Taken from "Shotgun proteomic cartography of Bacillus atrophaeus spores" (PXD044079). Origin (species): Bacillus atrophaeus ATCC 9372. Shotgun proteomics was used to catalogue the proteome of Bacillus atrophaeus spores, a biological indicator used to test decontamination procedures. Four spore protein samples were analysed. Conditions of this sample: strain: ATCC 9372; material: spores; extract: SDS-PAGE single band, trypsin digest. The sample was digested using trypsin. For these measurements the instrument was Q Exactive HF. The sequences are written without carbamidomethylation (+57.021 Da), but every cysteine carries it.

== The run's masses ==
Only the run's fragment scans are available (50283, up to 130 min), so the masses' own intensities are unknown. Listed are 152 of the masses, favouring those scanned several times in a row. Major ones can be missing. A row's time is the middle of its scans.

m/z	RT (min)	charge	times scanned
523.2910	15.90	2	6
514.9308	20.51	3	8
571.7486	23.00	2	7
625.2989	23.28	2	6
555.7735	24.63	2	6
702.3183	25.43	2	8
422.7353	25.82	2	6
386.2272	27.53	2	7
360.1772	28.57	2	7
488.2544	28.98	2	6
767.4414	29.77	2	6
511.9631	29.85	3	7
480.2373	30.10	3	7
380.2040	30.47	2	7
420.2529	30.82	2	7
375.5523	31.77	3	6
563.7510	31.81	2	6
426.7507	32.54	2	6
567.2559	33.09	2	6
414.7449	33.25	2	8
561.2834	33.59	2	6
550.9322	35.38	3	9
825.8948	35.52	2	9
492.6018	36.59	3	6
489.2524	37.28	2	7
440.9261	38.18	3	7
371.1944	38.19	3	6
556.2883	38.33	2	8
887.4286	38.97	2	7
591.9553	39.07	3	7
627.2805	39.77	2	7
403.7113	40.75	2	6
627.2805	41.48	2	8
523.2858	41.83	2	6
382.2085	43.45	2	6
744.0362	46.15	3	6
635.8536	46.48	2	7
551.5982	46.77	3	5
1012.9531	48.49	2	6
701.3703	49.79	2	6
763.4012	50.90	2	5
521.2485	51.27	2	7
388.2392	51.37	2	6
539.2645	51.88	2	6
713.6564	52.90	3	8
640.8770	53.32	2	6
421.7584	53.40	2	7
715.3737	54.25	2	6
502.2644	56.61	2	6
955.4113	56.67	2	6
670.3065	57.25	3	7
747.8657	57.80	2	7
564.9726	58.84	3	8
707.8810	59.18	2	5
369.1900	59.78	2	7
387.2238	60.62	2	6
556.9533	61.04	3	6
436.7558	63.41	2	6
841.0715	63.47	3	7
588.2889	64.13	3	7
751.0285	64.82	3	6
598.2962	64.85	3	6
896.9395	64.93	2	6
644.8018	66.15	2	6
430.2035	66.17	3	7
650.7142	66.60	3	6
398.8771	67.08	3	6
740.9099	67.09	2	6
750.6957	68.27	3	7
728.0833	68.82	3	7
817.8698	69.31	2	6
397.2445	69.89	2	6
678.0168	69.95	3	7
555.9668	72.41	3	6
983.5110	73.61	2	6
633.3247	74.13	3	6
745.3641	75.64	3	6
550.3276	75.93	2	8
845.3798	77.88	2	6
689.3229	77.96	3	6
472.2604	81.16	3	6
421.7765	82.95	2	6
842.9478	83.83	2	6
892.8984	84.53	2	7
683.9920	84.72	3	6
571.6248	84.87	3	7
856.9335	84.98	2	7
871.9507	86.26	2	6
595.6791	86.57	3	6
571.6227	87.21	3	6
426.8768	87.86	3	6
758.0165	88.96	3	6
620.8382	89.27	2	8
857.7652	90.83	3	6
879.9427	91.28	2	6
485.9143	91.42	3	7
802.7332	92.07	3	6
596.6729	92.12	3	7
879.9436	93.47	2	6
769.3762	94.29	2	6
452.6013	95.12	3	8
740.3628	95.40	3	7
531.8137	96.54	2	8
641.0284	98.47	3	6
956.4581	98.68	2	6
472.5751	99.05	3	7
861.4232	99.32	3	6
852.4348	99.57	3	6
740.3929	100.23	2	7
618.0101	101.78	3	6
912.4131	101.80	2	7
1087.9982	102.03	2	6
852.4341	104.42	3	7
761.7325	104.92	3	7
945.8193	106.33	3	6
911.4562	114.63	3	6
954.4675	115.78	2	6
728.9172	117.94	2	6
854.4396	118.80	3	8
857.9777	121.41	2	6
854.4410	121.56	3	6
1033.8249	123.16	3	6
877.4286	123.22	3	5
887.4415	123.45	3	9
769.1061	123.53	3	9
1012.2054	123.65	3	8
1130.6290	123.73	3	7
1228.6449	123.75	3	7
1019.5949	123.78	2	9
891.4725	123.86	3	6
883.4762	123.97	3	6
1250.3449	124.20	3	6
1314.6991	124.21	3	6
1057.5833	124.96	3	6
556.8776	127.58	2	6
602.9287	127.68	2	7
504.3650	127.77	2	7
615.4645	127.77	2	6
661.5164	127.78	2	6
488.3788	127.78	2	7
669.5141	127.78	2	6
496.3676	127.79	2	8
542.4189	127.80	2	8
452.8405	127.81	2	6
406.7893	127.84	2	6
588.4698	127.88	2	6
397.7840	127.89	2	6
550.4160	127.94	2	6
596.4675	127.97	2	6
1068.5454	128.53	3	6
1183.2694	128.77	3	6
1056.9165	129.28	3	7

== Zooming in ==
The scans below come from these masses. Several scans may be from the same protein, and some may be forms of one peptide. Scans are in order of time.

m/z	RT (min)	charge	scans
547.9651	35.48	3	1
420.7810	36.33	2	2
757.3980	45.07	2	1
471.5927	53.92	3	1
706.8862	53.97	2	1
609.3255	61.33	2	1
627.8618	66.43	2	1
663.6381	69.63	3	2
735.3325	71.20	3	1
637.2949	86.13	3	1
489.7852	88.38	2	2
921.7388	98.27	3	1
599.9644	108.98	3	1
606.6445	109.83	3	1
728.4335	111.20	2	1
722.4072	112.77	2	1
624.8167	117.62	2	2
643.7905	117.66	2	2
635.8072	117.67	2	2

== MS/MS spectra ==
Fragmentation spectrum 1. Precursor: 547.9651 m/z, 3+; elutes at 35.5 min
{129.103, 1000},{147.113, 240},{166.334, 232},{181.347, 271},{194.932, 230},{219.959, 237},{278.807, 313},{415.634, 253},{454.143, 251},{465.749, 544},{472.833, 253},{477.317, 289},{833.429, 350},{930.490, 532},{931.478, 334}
Sequence: KLEQVNPDDLQSKK
Probability correct: 60%
Also possible: none
Source protein: Tellurite resistance protein (BATR1942_18740, A0ABM5M3D6), if the peptide is right
Identified fragments: y_1-H2O 129.103 | y_8++ 465.749 | y_8 930.490 | y_7 833.429 | y_1 147.113

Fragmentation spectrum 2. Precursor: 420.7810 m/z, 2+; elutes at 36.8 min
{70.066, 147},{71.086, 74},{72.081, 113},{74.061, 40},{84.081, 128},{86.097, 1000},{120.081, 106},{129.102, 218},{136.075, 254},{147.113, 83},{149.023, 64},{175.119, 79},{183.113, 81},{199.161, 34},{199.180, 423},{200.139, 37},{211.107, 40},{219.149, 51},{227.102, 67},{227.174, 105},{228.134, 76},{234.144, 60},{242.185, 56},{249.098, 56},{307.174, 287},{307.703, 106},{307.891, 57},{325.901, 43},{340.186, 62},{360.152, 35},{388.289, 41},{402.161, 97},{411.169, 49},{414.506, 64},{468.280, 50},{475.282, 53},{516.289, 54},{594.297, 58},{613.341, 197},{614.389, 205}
Sequence: unidentified

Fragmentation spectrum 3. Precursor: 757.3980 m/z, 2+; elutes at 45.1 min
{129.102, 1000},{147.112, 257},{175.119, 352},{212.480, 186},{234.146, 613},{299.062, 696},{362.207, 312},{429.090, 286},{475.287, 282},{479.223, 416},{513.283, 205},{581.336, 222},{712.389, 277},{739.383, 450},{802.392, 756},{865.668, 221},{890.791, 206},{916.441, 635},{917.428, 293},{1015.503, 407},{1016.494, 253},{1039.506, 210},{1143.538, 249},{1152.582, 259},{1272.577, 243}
Sequence: KLEQVNPDDLQSK
Probability correct: 99%
Also possible: none
Source protein: Tellurite resistance protein (BATR1942_18740, A0ABM5M3D6)
Identified fragments: y_1-H2O 129.102 | y_7 802.392 | y_8 916.441 | y_2 234.146 | y_9 1015.503 | y_3 362.207 | y_4 475.287 | b_6 712.389 | b_10 1152.582 | y_1 147.112 | b_5-NH3 581.336 | b_9 1039.506

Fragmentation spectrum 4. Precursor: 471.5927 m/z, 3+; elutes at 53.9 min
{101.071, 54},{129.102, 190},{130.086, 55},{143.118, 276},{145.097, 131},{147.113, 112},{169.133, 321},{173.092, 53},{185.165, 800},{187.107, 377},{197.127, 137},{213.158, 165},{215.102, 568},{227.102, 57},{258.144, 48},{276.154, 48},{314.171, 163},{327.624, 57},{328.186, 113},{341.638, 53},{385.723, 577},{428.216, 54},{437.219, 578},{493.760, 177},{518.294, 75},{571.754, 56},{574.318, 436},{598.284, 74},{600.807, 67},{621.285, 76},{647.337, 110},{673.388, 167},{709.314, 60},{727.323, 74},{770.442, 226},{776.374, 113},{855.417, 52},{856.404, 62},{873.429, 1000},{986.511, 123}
Sequence: LVDVLPEENKEK
Probability correct: 99%
Also possible: none
Source protein: Tellurite resistance protein (BATR1942_18740, A0ABM5M3D6)
Identified fragments: y_7 873.429 | a_2 185.165 | y_7++ 437.219 | internal VD 215.102 | internal VD-CO 187.107 | y_1-H2O 129.102 | y_8++ 493.760 | b_2 213.158 | internal VDV 314.171 | y_8 986.511 | y_6 776.374 | b_3 328.186 | y_1 147.113 | y_5 647.337 | y_4 518.294 | internal PEENK 598.284 | internal PEENKE 727.323 | y_10++ 600.807 | y_7-NH3 856.404 | internal PE 227.102 | y_1-NH3 130.086 | y_7-H2O++ 428.216 | y_7-H2O 855.417 | y_2-H2O 258.144 | y_2 276.154

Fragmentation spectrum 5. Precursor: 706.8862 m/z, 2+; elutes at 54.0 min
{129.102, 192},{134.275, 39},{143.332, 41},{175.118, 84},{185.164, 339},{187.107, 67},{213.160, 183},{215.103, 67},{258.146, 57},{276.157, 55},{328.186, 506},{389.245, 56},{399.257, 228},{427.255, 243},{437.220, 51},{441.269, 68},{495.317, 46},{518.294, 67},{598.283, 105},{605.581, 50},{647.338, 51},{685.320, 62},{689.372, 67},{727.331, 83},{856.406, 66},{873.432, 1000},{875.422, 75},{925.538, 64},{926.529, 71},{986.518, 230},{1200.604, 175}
The same neutral mass as scan 4, at another charge and at about the same time. Shared peaks include that scan's b_2, b_3, y_2, y_4, y_5, y_7, y_7++ and y_8.
Sequence: LVDVLPEENKEK
Probability correct: 99%
Also possible: none
Source protein: Tellurite resistance protein (BATR1942_18740, A0ABM5M3D6)
Identified fragments: y_7 873.432 | b_3 328.186 | a_2 185.164 | b_4 427.255 | y_8 986.518 | a_4 399.257 | y_1-H2O 129.102 | b_2 213.160 | y_10 1200.604 | internal PEENK 598.283 | internal PEENKE 727.331 | internal VD-CO 187.107 | internal VD 215.103 | y_4 518.294 | y_7-NH3 856.406 | y_2-H2O 258.146 | y_2 276.157 | y_7++ 437.220 | y_5 647.338

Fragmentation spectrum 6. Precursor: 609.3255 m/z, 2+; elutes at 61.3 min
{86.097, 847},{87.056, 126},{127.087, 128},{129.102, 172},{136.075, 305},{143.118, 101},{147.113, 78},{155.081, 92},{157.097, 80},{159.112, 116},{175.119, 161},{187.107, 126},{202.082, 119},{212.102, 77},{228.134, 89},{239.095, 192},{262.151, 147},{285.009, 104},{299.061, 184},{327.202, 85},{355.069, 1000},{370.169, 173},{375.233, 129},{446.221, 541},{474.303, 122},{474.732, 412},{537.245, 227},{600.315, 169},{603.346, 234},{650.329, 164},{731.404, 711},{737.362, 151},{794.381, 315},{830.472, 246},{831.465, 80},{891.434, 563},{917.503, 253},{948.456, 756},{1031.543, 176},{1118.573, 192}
Sequence: VSNSVQEVLSR
Probability correct: 99%
Also possible: none
Source protein: Tellurite resistance protein (BATR1942_18740, A0ABM5M3D6)
Identified fragments: L/I immonium 86.097 | y_6 731.404 | y_8 917.503 | y_7 830.472 | y_5 603.346 | y_10 1118.573 | y_9 1031.543 | b_4-H2O 370.169 | y_1 175.119 | y_2 262.151 | y_3 375.233 | N immonium 87.056 | b_2 187.107 | y_4 474.303 | a_2 159.112
Looks chimeric with: VGIGPGSICTTR (2+), giving b_2 157.097 | b_4 327.202 | y_4 537.245 | y_5 650.329 | y_6 737.362 | y_7 794.381 | y_8 891.434 | y_9 948.456

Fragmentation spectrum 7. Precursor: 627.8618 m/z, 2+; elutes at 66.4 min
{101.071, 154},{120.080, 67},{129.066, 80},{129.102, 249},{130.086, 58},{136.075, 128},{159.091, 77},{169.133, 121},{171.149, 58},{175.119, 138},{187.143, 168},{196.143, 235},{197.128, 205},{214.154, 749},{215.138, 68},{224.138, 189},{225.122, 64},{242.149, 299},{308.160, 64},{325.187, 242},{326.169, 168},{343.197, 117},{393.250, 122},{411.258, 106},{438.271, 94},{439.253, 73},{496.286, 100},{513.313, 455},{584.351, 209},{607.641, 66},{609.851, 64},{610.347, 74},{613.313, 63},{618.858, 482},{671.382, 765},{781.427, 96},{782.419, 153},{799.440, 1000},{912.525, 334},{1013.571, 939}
Sequence: QITIQSAPQIR
Probability correct: 99%
Also possible: none
Source protein: Tellurite resistance protein (BATR1942_18740, A0ABM5M3D6)
Identified fragments: y_7 799.440 | y_9 1013.571 | a_2 214.154 | precursor-H2O++ 618.858 | y_4 513.313 | y_8 912.525 | b_2 242.149 | b_3-H2O 325.187 | internal IT-H2O 197.128 | b_2-H2O 224.138 | internal IT-CO 187.143 | b_3-NH3 326.169 | a_1 101.071 | y_7-NH3 782.419 | y_1 175.119 | b_3 343.197 | y_4-NH3 496.286 | y_7-H2O 781.427 | b_4-H2O 438.271 | b_4-NH3 439.253 | internal IT 215.138 | b_2-NH3 225.122

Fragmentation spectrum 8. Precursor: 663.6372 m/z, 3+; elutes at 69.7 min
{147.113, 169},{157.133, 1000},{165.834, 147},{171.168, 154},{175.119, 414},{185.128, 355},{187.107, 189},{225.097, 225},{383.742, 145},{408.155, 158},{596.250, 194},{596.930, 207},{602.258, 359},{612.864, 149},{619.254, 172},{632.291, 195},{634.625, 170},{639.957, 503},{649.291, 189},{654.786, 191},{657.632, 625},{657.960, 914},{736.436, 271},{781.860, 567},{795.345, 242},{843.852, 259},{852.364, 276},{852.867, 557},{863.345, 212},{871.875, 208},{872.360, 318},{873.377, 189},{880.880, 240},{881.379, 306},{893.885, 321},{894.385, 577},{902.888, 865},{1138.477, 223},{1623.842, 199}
Sequence: unassigned

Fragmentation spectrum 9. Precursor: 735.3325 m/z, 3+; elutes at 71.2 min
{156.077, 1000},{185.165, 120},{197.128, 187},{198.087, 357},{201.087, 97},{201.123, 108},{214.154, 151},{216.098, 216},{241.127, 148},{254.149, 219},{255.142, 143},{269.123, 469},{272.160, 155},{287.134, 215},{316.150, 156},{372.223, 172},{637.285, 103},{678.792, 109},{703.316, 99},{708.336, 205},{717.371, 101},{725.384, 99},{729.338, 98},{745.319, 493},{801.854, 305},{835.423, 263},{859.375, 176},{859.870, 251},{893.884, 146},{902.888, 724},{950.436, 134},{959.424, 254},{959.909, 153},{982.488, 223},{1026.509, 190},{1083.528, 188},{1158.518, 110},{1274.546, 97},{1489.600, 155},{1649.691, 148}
Sequence: AGSALSDISEDDENGRQGFVH
Probability correct: 99%
Also possible: none
Source protein: Oxidoreductase (BATR1942_05250, A0ABM5LW65)
Identified fragments: y_1 156.077 | y_16++ 902.888 | y_13++ 745.319 | b_4-H2O 269.123 | b_3-H2O 198.087 | y_14++ 801.854 | y_17++ 959.424 | y_15++ M+1 859.870 | internal SAL-H2O 254.149 | b_3 216.098 | b_4 287.134 | y_15++ 859.375 | internal LSD 316.150 | internal SAL 272.160 | y_16-H2O++ 893.884 | y_2 255.142 | y_17-H2O++ 950.436 | y_10 1158.518 | internal LS 201.123 | y_11++ 637.285 | precursor-H2O+++ 729.338

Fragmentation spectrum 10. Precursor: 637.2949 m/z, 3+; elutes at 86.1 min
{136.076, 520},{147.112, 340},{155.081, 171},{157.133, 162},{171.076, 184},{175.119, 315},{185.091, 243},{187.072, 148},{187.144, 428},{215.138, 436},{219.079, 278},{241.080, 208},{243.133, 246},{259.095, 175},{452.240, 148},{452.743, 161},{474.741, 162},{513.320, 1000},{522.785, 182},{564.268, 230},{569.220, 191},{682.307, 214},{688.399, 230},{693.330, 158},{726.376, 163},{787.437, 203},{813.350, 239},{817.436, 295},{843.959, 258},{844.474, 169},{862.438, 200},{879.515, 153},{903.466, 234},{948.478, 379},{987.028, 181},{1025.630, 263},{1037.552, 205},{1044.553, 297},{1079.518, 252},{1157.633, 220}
Sequence: QAEEELMMMEGDLKQK
Probability correct: 90%
Also possible: none
Source protein: Tellurite resistance protein (BATR1942_18740, A0ABM5M3D6)
Identified fragments: y_8 948.478 | y_1 147.112 | y_7 817.436 | y_9 1079.518 | b_7-H2O 813.350 | y_6 688.399 | b_6-H2O 682.307 | b_5-H2O 569.220 | y_8++ 474.741

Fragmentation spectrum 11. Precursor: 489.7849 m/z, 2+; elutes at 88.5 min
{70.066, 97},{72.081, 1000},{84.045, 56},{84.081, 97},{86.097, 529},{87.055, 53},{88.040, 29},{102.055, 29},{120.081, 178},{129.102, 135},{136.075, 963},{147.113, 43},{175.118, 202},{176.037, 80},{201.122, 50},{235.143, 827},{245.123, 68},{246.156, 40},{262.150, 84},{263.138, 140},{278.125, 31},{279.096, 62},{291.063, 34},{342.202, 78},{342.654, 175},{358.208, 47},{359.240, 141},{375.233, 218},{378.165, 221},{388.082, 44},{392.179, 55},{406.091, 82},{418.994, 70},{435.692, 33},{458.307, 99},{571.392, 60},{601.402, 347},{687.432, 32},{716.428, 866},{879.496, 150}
Sequence: VYDLLLSR
Probability correct: 99%
Also possible: none
Source protein: Tellurite resistance protein (BATR1942_18740, A0ABM5M3D6)
Identified fragments: V immonium 72.081 | Y immonium 136.075 | y_6 716.428 | a_2 235.143 | L/I immonium 86.097 | y_5 601.402 | b_3 378.165 | y_3 375.233 | y_1 175.118 | y_7 879.496 | b_2 263.138 | y_2 262.150 | internal DLL 342.202 | y_2-NH3 245.123 | internal YD 279.096 | internal YDL 392.179 | internal LS 201.122 | y_3-NH3 358.208 | D immonium 88.040

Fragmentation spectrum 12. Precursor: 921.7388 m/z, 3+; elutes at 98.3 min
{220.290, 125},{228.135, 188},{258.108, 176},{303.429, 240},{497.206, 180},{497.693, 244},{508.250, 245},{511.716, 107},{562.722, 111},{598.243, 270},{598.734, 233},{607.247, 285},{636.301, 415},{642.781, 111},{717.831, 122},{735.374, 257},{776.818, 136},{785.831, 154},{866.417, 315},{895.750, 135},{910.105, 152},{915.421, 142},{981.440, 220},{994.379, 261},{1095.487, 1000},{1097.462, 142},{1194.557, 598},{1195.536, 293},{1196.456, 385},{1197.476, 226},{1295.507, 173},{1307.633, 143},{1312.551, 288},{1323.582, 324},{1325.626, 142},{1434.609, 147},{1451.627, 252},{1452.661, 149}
Sequence: QAESSEHNQMAVQEVNDMVQFADR
Probability correct: 90%
Also possible: none
Source protein: Tellurite resistance protein (BATR1942_18740, A0ABM5M3D6)
Identified fragments: y_9 1095.487 | y_10 1194.557 | y_5 636.301 | b_11-NH3 1196.456 | y_11 1323.582 | y_7 866.417 | b_12 1312.551 | b_11++ 607.247 | b_11-H2O++ 598.243 | b_9-NH3 994.379 | y_6 735.374 | y_4 508.250 | b_9-NH3++ 497.693 | b_11-NH3++ 598.734 | y_8 981.440 | internal VQ 228.135 | b_9-H2O++ 497.206 | internal QE 258.108 | b_12-NH3 1295.507 | y_12-NH3 1434.609 | b_14-NH3++ 776.818 | b_10-H2O++ 562.722

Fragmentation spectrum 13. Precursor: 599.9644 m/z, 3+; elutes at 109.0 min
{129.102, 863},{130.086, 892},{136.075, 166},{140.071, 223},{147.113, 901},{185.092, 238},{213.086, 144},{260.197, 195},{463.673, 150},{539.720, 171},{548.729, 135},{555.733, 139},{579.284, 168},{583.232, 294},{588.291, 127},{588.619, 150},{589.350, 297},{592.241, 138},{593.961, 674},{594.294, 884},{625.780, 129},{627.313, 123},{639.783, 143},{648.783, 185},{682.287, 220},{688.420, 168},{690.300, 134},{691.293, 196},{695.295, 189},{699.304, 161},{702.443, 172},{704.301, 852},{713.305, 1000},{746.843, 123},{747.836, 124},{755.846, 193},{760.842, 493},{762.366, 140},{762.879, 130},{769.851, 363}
Sequence: no confident match

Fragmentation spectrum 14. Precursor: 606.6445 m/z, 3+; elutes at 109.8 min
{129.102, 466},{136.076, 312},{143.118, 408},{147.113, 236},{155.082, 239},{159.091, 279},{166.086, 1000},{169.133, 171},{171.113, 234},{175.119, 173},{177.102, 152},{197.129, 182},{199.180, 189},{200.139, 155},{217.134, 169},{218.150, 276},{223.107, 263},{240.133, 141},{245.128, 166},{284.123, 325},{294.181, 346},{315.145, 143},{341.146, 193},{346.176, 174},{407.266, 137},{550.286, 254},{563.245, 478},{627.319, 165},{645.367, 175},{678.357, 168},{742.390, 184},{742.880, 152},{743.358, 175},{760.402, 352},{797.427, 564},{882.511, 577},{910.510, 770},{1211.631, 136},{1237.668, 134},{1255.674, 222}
Sequence: AVENRLNIPFTPGEGGF
Probability correct: 90%
Also possible: none
Source protein: Spore coat protein (Inner coat) (BATR1942_17800, A0ABM5M2W8)
Identified fragments: y_1 166.086 | b_8 910.510 | a_8 882.511 | b_7 797.427 | y_6 563.245 | a_2 143.118 | internal PGE 284.123 | y_2 223.107 | b_2 171.113 | b_11 1255.674 | internal PGEG 341.146 | internal PFT 346.176 | b_11-H2O 1237.668

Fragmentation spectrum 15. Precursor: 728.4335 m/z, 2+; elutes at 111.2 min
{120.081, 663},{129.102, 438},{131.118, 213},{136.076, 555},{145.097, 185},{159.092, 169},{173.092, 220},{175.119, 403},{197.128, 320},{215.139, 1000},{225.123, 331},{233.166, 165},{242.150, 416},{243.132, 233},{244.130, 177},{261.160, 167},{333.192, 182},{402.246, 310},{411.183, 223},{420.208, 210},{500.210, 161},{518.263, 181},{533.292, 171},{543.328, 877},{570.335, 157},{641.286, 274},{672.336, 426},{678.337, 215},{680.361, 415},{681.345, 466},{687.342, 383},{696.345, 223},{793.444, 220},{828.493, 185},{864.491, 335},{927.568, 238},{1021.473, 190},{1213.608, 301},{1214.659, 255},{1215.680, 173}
Sequence: IQSSIVTAIPLWK
Probability correct: 90%
Also possible: none
Source protein: Tellurite resistance protein (BATR1942_18740, A0ABM5M3D6)
Identified fragments: y_4 543.328 | y_1-H2O 129.102 | b_2 242.150 | b_2-NH3 225.123 | y_8 927.568 | y_7 828.493 | y_2 333.192 | W immonium 159.092

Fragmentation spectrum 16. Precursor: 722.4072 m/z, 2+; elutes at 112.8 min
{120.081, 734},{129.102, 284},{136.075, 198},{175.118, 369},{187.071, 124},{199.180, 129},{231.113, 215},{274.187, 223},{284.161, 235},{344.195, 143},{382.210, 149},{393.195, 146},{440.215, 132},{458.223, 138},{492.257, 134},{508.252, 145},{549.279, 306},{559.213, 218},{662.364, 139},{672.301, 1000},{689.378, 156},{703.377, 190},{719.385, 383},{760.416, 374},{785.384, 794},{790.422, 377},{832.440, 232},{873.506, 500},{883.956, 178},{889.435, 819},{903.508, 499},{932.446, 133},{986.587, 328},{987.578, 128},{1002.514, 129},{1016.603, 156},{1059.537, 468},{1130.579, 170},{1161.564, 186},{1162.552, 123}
Sequence: GTGELILAALDSGVK
Probability correct: 90%
Also possible: none
Source protein: Glycerate kinase (BATR1942_17990, A0ABN3ZEL8)
Identified fragments: y_9 873.506 | y_8 760.416 | y_10 986.587 | y_1-H2O 129.102 | y_7 689.378 | b_5 458.223 | b_5-H2O 440.215

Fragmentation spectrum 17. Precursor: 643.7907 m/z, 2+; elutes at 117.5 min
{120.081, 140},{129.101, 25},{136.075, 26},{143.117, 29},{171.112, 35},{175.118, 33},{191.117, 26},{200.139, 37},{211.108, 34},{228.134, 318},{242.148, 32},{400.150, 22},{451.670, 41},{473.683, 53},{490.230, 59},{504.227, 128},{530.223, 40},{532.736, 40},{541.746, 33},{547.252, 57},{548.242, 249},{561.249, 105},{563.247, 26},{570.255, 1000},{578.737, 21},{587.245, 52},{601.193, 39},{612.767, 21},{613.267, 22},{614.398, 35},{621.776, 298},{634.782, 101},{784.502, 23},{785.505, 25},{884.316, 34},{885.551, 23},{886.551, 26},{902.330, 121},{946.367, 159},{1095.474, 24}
Sequence: LNIPFTPGEGGF, carrying a calcium ion in place of two protons (+37.947 Da) at an undetermined site
Probability correct: 40%
Also possible: none
Source protein: Spore coat protein (Inner coat) (BATR1942_17800, A0ABM5M2W8), if the peptide is right
Identified fragments: b_2 228.134 | y_9 946.367 | F immonium 120.081 | precursor-H2O++ 634.782 | y_6 601.193 | a_2 200.139 | b_2-NH3 211.108

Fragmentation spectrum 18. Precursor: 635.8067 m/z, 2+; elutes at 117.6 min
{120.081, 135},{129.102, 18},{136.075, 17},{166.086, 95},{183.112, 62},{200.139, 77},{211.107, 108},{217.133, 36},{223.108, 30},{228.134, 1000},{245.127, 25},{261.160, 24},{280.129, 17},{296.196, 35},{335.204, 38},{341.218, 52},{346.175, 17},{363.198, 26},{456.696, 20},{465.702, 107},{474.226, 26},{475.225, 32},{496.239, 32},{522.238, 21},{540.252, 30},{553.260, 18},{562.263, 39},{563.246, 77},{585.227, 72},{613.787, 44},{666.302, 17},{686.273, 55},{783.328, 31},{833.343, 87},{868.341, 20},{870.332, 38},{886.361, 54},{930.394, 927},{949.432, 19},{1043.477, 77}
Sequence: LNIPFTPGEGGF, carrying a sodium ion in place of a proton (+21.982 Da) at an undetermined site
Probability correct: 90%
Also possible: none
Source protein: Spore coat protein (Inner coat) (BATR1942_17800, A0ABM5M2W8)
Identified fragments: b_2 228.134 | y_9 930.394 | F immonium 120.081 | b_2-NH3 211.107 | y_1 166.086 | y_8 833.343 | a_2 200.139 | y_10 1043.477 | y_6 585.227 | y_7 686.273 | b_3 341.218 | internal PF-CO 217.133 | y_2 223.108 | internal PF 245.127 | internal PFT 346.175 | y_3 280.129

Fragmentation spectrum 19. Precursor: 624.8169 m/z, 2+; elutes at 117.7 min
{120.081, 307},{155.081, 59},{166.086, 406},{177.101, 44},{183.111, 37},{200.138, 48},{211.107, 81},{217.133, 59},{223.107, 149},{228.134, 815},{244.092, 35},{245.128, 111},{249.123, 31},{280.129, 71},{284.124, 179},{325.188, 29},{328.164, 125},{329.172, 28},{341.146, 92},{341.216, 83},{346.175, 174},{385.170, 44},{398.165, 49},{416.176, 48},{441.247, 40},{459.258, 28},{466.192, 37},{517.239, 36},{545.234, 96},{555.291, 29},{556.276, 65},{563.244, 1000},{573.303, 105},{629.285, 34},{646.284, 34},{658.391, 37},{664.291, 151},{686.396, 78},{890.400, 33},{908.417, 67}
Against scan 18, the neutral mass is about 21.98 Da lighter. Shared peaks include scan 18's b_2, b_3, y_1, y_2 and y_3. Moved by the same mass: that scan's y_6 to 563.244, y_7 to 664.291, y_9 to 908.417.
Sequence: LNIPFTPGEGGF
Probability correct: 99%
Also possible: none
Source protein: Spore coat protein (Inner coat) (BATR1942_17800, A0ABM5M2W8)
Identified fragments: y_6 563.244 | b_2 228.134 | y_1 166.086 | F immonium 120.081 | internal PGE 284.124 | internal PFT 346.175 | y_7 664.291 | y_2 223.107 | internal PFT-H2O 328.164 | internal PF 245.128 | y_6-H2O 545.234 | internal PGEG 341.146 | b_3 341.216 | b_2-NH3 211.107 | y_3 280.129 | y_9 908.417 | internal PF-CO 217.133 | internal PG 155.081 | internal PGEGG 398.165 | a_2 200.138 | internal TPGE 385.170 | y_5 466.192 | internal GEG 244.092 | y_7-H2O 646.284 | y_9-H2O 890.400 | internal FT 249.123 | internal NIP 325.188 | internal IPFT 459.258

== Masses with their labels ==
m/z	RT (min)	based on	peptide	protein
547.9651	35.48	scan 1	KLEQVNPDDLQSKK (uncertain)	Tellurite resistance protein (A0ABM5M3D6), if the peptide is right
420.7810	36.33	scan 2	unknown	-
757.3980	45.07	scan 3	KLEQVNPDDLQSK	Tellurite resistance protein (A0ABM5M3D6)
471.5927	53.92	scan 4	LVDVLPEENKEK	Tellurite resistance protein (A0ABM5M3D6)
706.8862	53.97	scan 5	LVDVLPEENKEK	Tellurite resistance protein (A0ABM5M3D6)
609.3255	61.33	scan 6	VSNSVQEVLSR	Tellurite resistance protein (A0ABM5M3D6)
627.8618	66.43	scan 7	QITIQSAPQIR	Tellurite resistance protein (A0ABM5M3D6)
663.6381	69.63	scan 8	unknown	-
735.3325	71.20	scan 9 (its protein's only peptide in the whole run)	AGSALSDISEDDENGRQGFVH	Oxidoreductase (A0ABM5LW65) (rests on one peptide)
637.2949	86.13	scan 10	QAEEELMMMEGDLKQK	Tellurite resistance protein (A0ABM5M3D6)
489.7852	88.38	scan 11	VYDLLLSR	Tellurite resistance protein (A0ABM5M3D6)
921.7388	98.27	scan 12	QAESSEHNQMAVQEVNDMVQFADR	Tellurite resistance protein (A0ABM5M3D6)
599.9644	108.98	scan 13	unknown	-
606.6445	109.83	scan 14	AVENRLNIPFTPGEGGF	Spore coat protein (Inner coat) (A0ABM5M2W8)
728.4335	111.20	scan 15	IQSSIVTAIPLWK	Tellurite resistance protein (A0ABM5M3D6)
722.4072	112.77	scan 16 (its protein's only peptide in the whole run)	GTGELILAALDSGVK	Glycerate kinase (A0ABN3ZEL8) (rests on one peptide)
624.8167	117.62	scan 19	LNIPFTPGEGGF	Spore coat protein (Inner coat) (A0ABM5M2W8)
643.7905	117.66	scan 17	LNIPFTPGEGGF, carrying a calcium ion in place of two protons (+37.947 Da) at an undetermined site (only a guess)	Spore coat protein (Inner coat) (A0ABM5M2W8), if the peptide is right
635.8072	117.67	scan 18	LNIPFTPGEGGF and a sodium ion in place of a proton (+21.982 Da), position not fixed by the fragments	Spore coat protein (Inner coat) (A0ABM5M2W8)

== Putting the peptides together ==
- Scans 3, 4, 5, 6, 7, 10, 11, 12 and 15: 8 peptides of Tellurite resistance protein (BATR1942_18740, A0ABM5M3D6). These scans cover residues 44-55, 111-123, 135-145, 213-236, 241-259, 272-284 and 369-384 of its 399 residues. Scan 1 may belong here too.
- Scans 14, 18 and 19: 2 peptides of Spore coat protein (Inner coat) (BATR1942_17800, A0ABM5M2W8). These scans cover residues 106-122 of its 122 residues. Scan 17 may belong here too.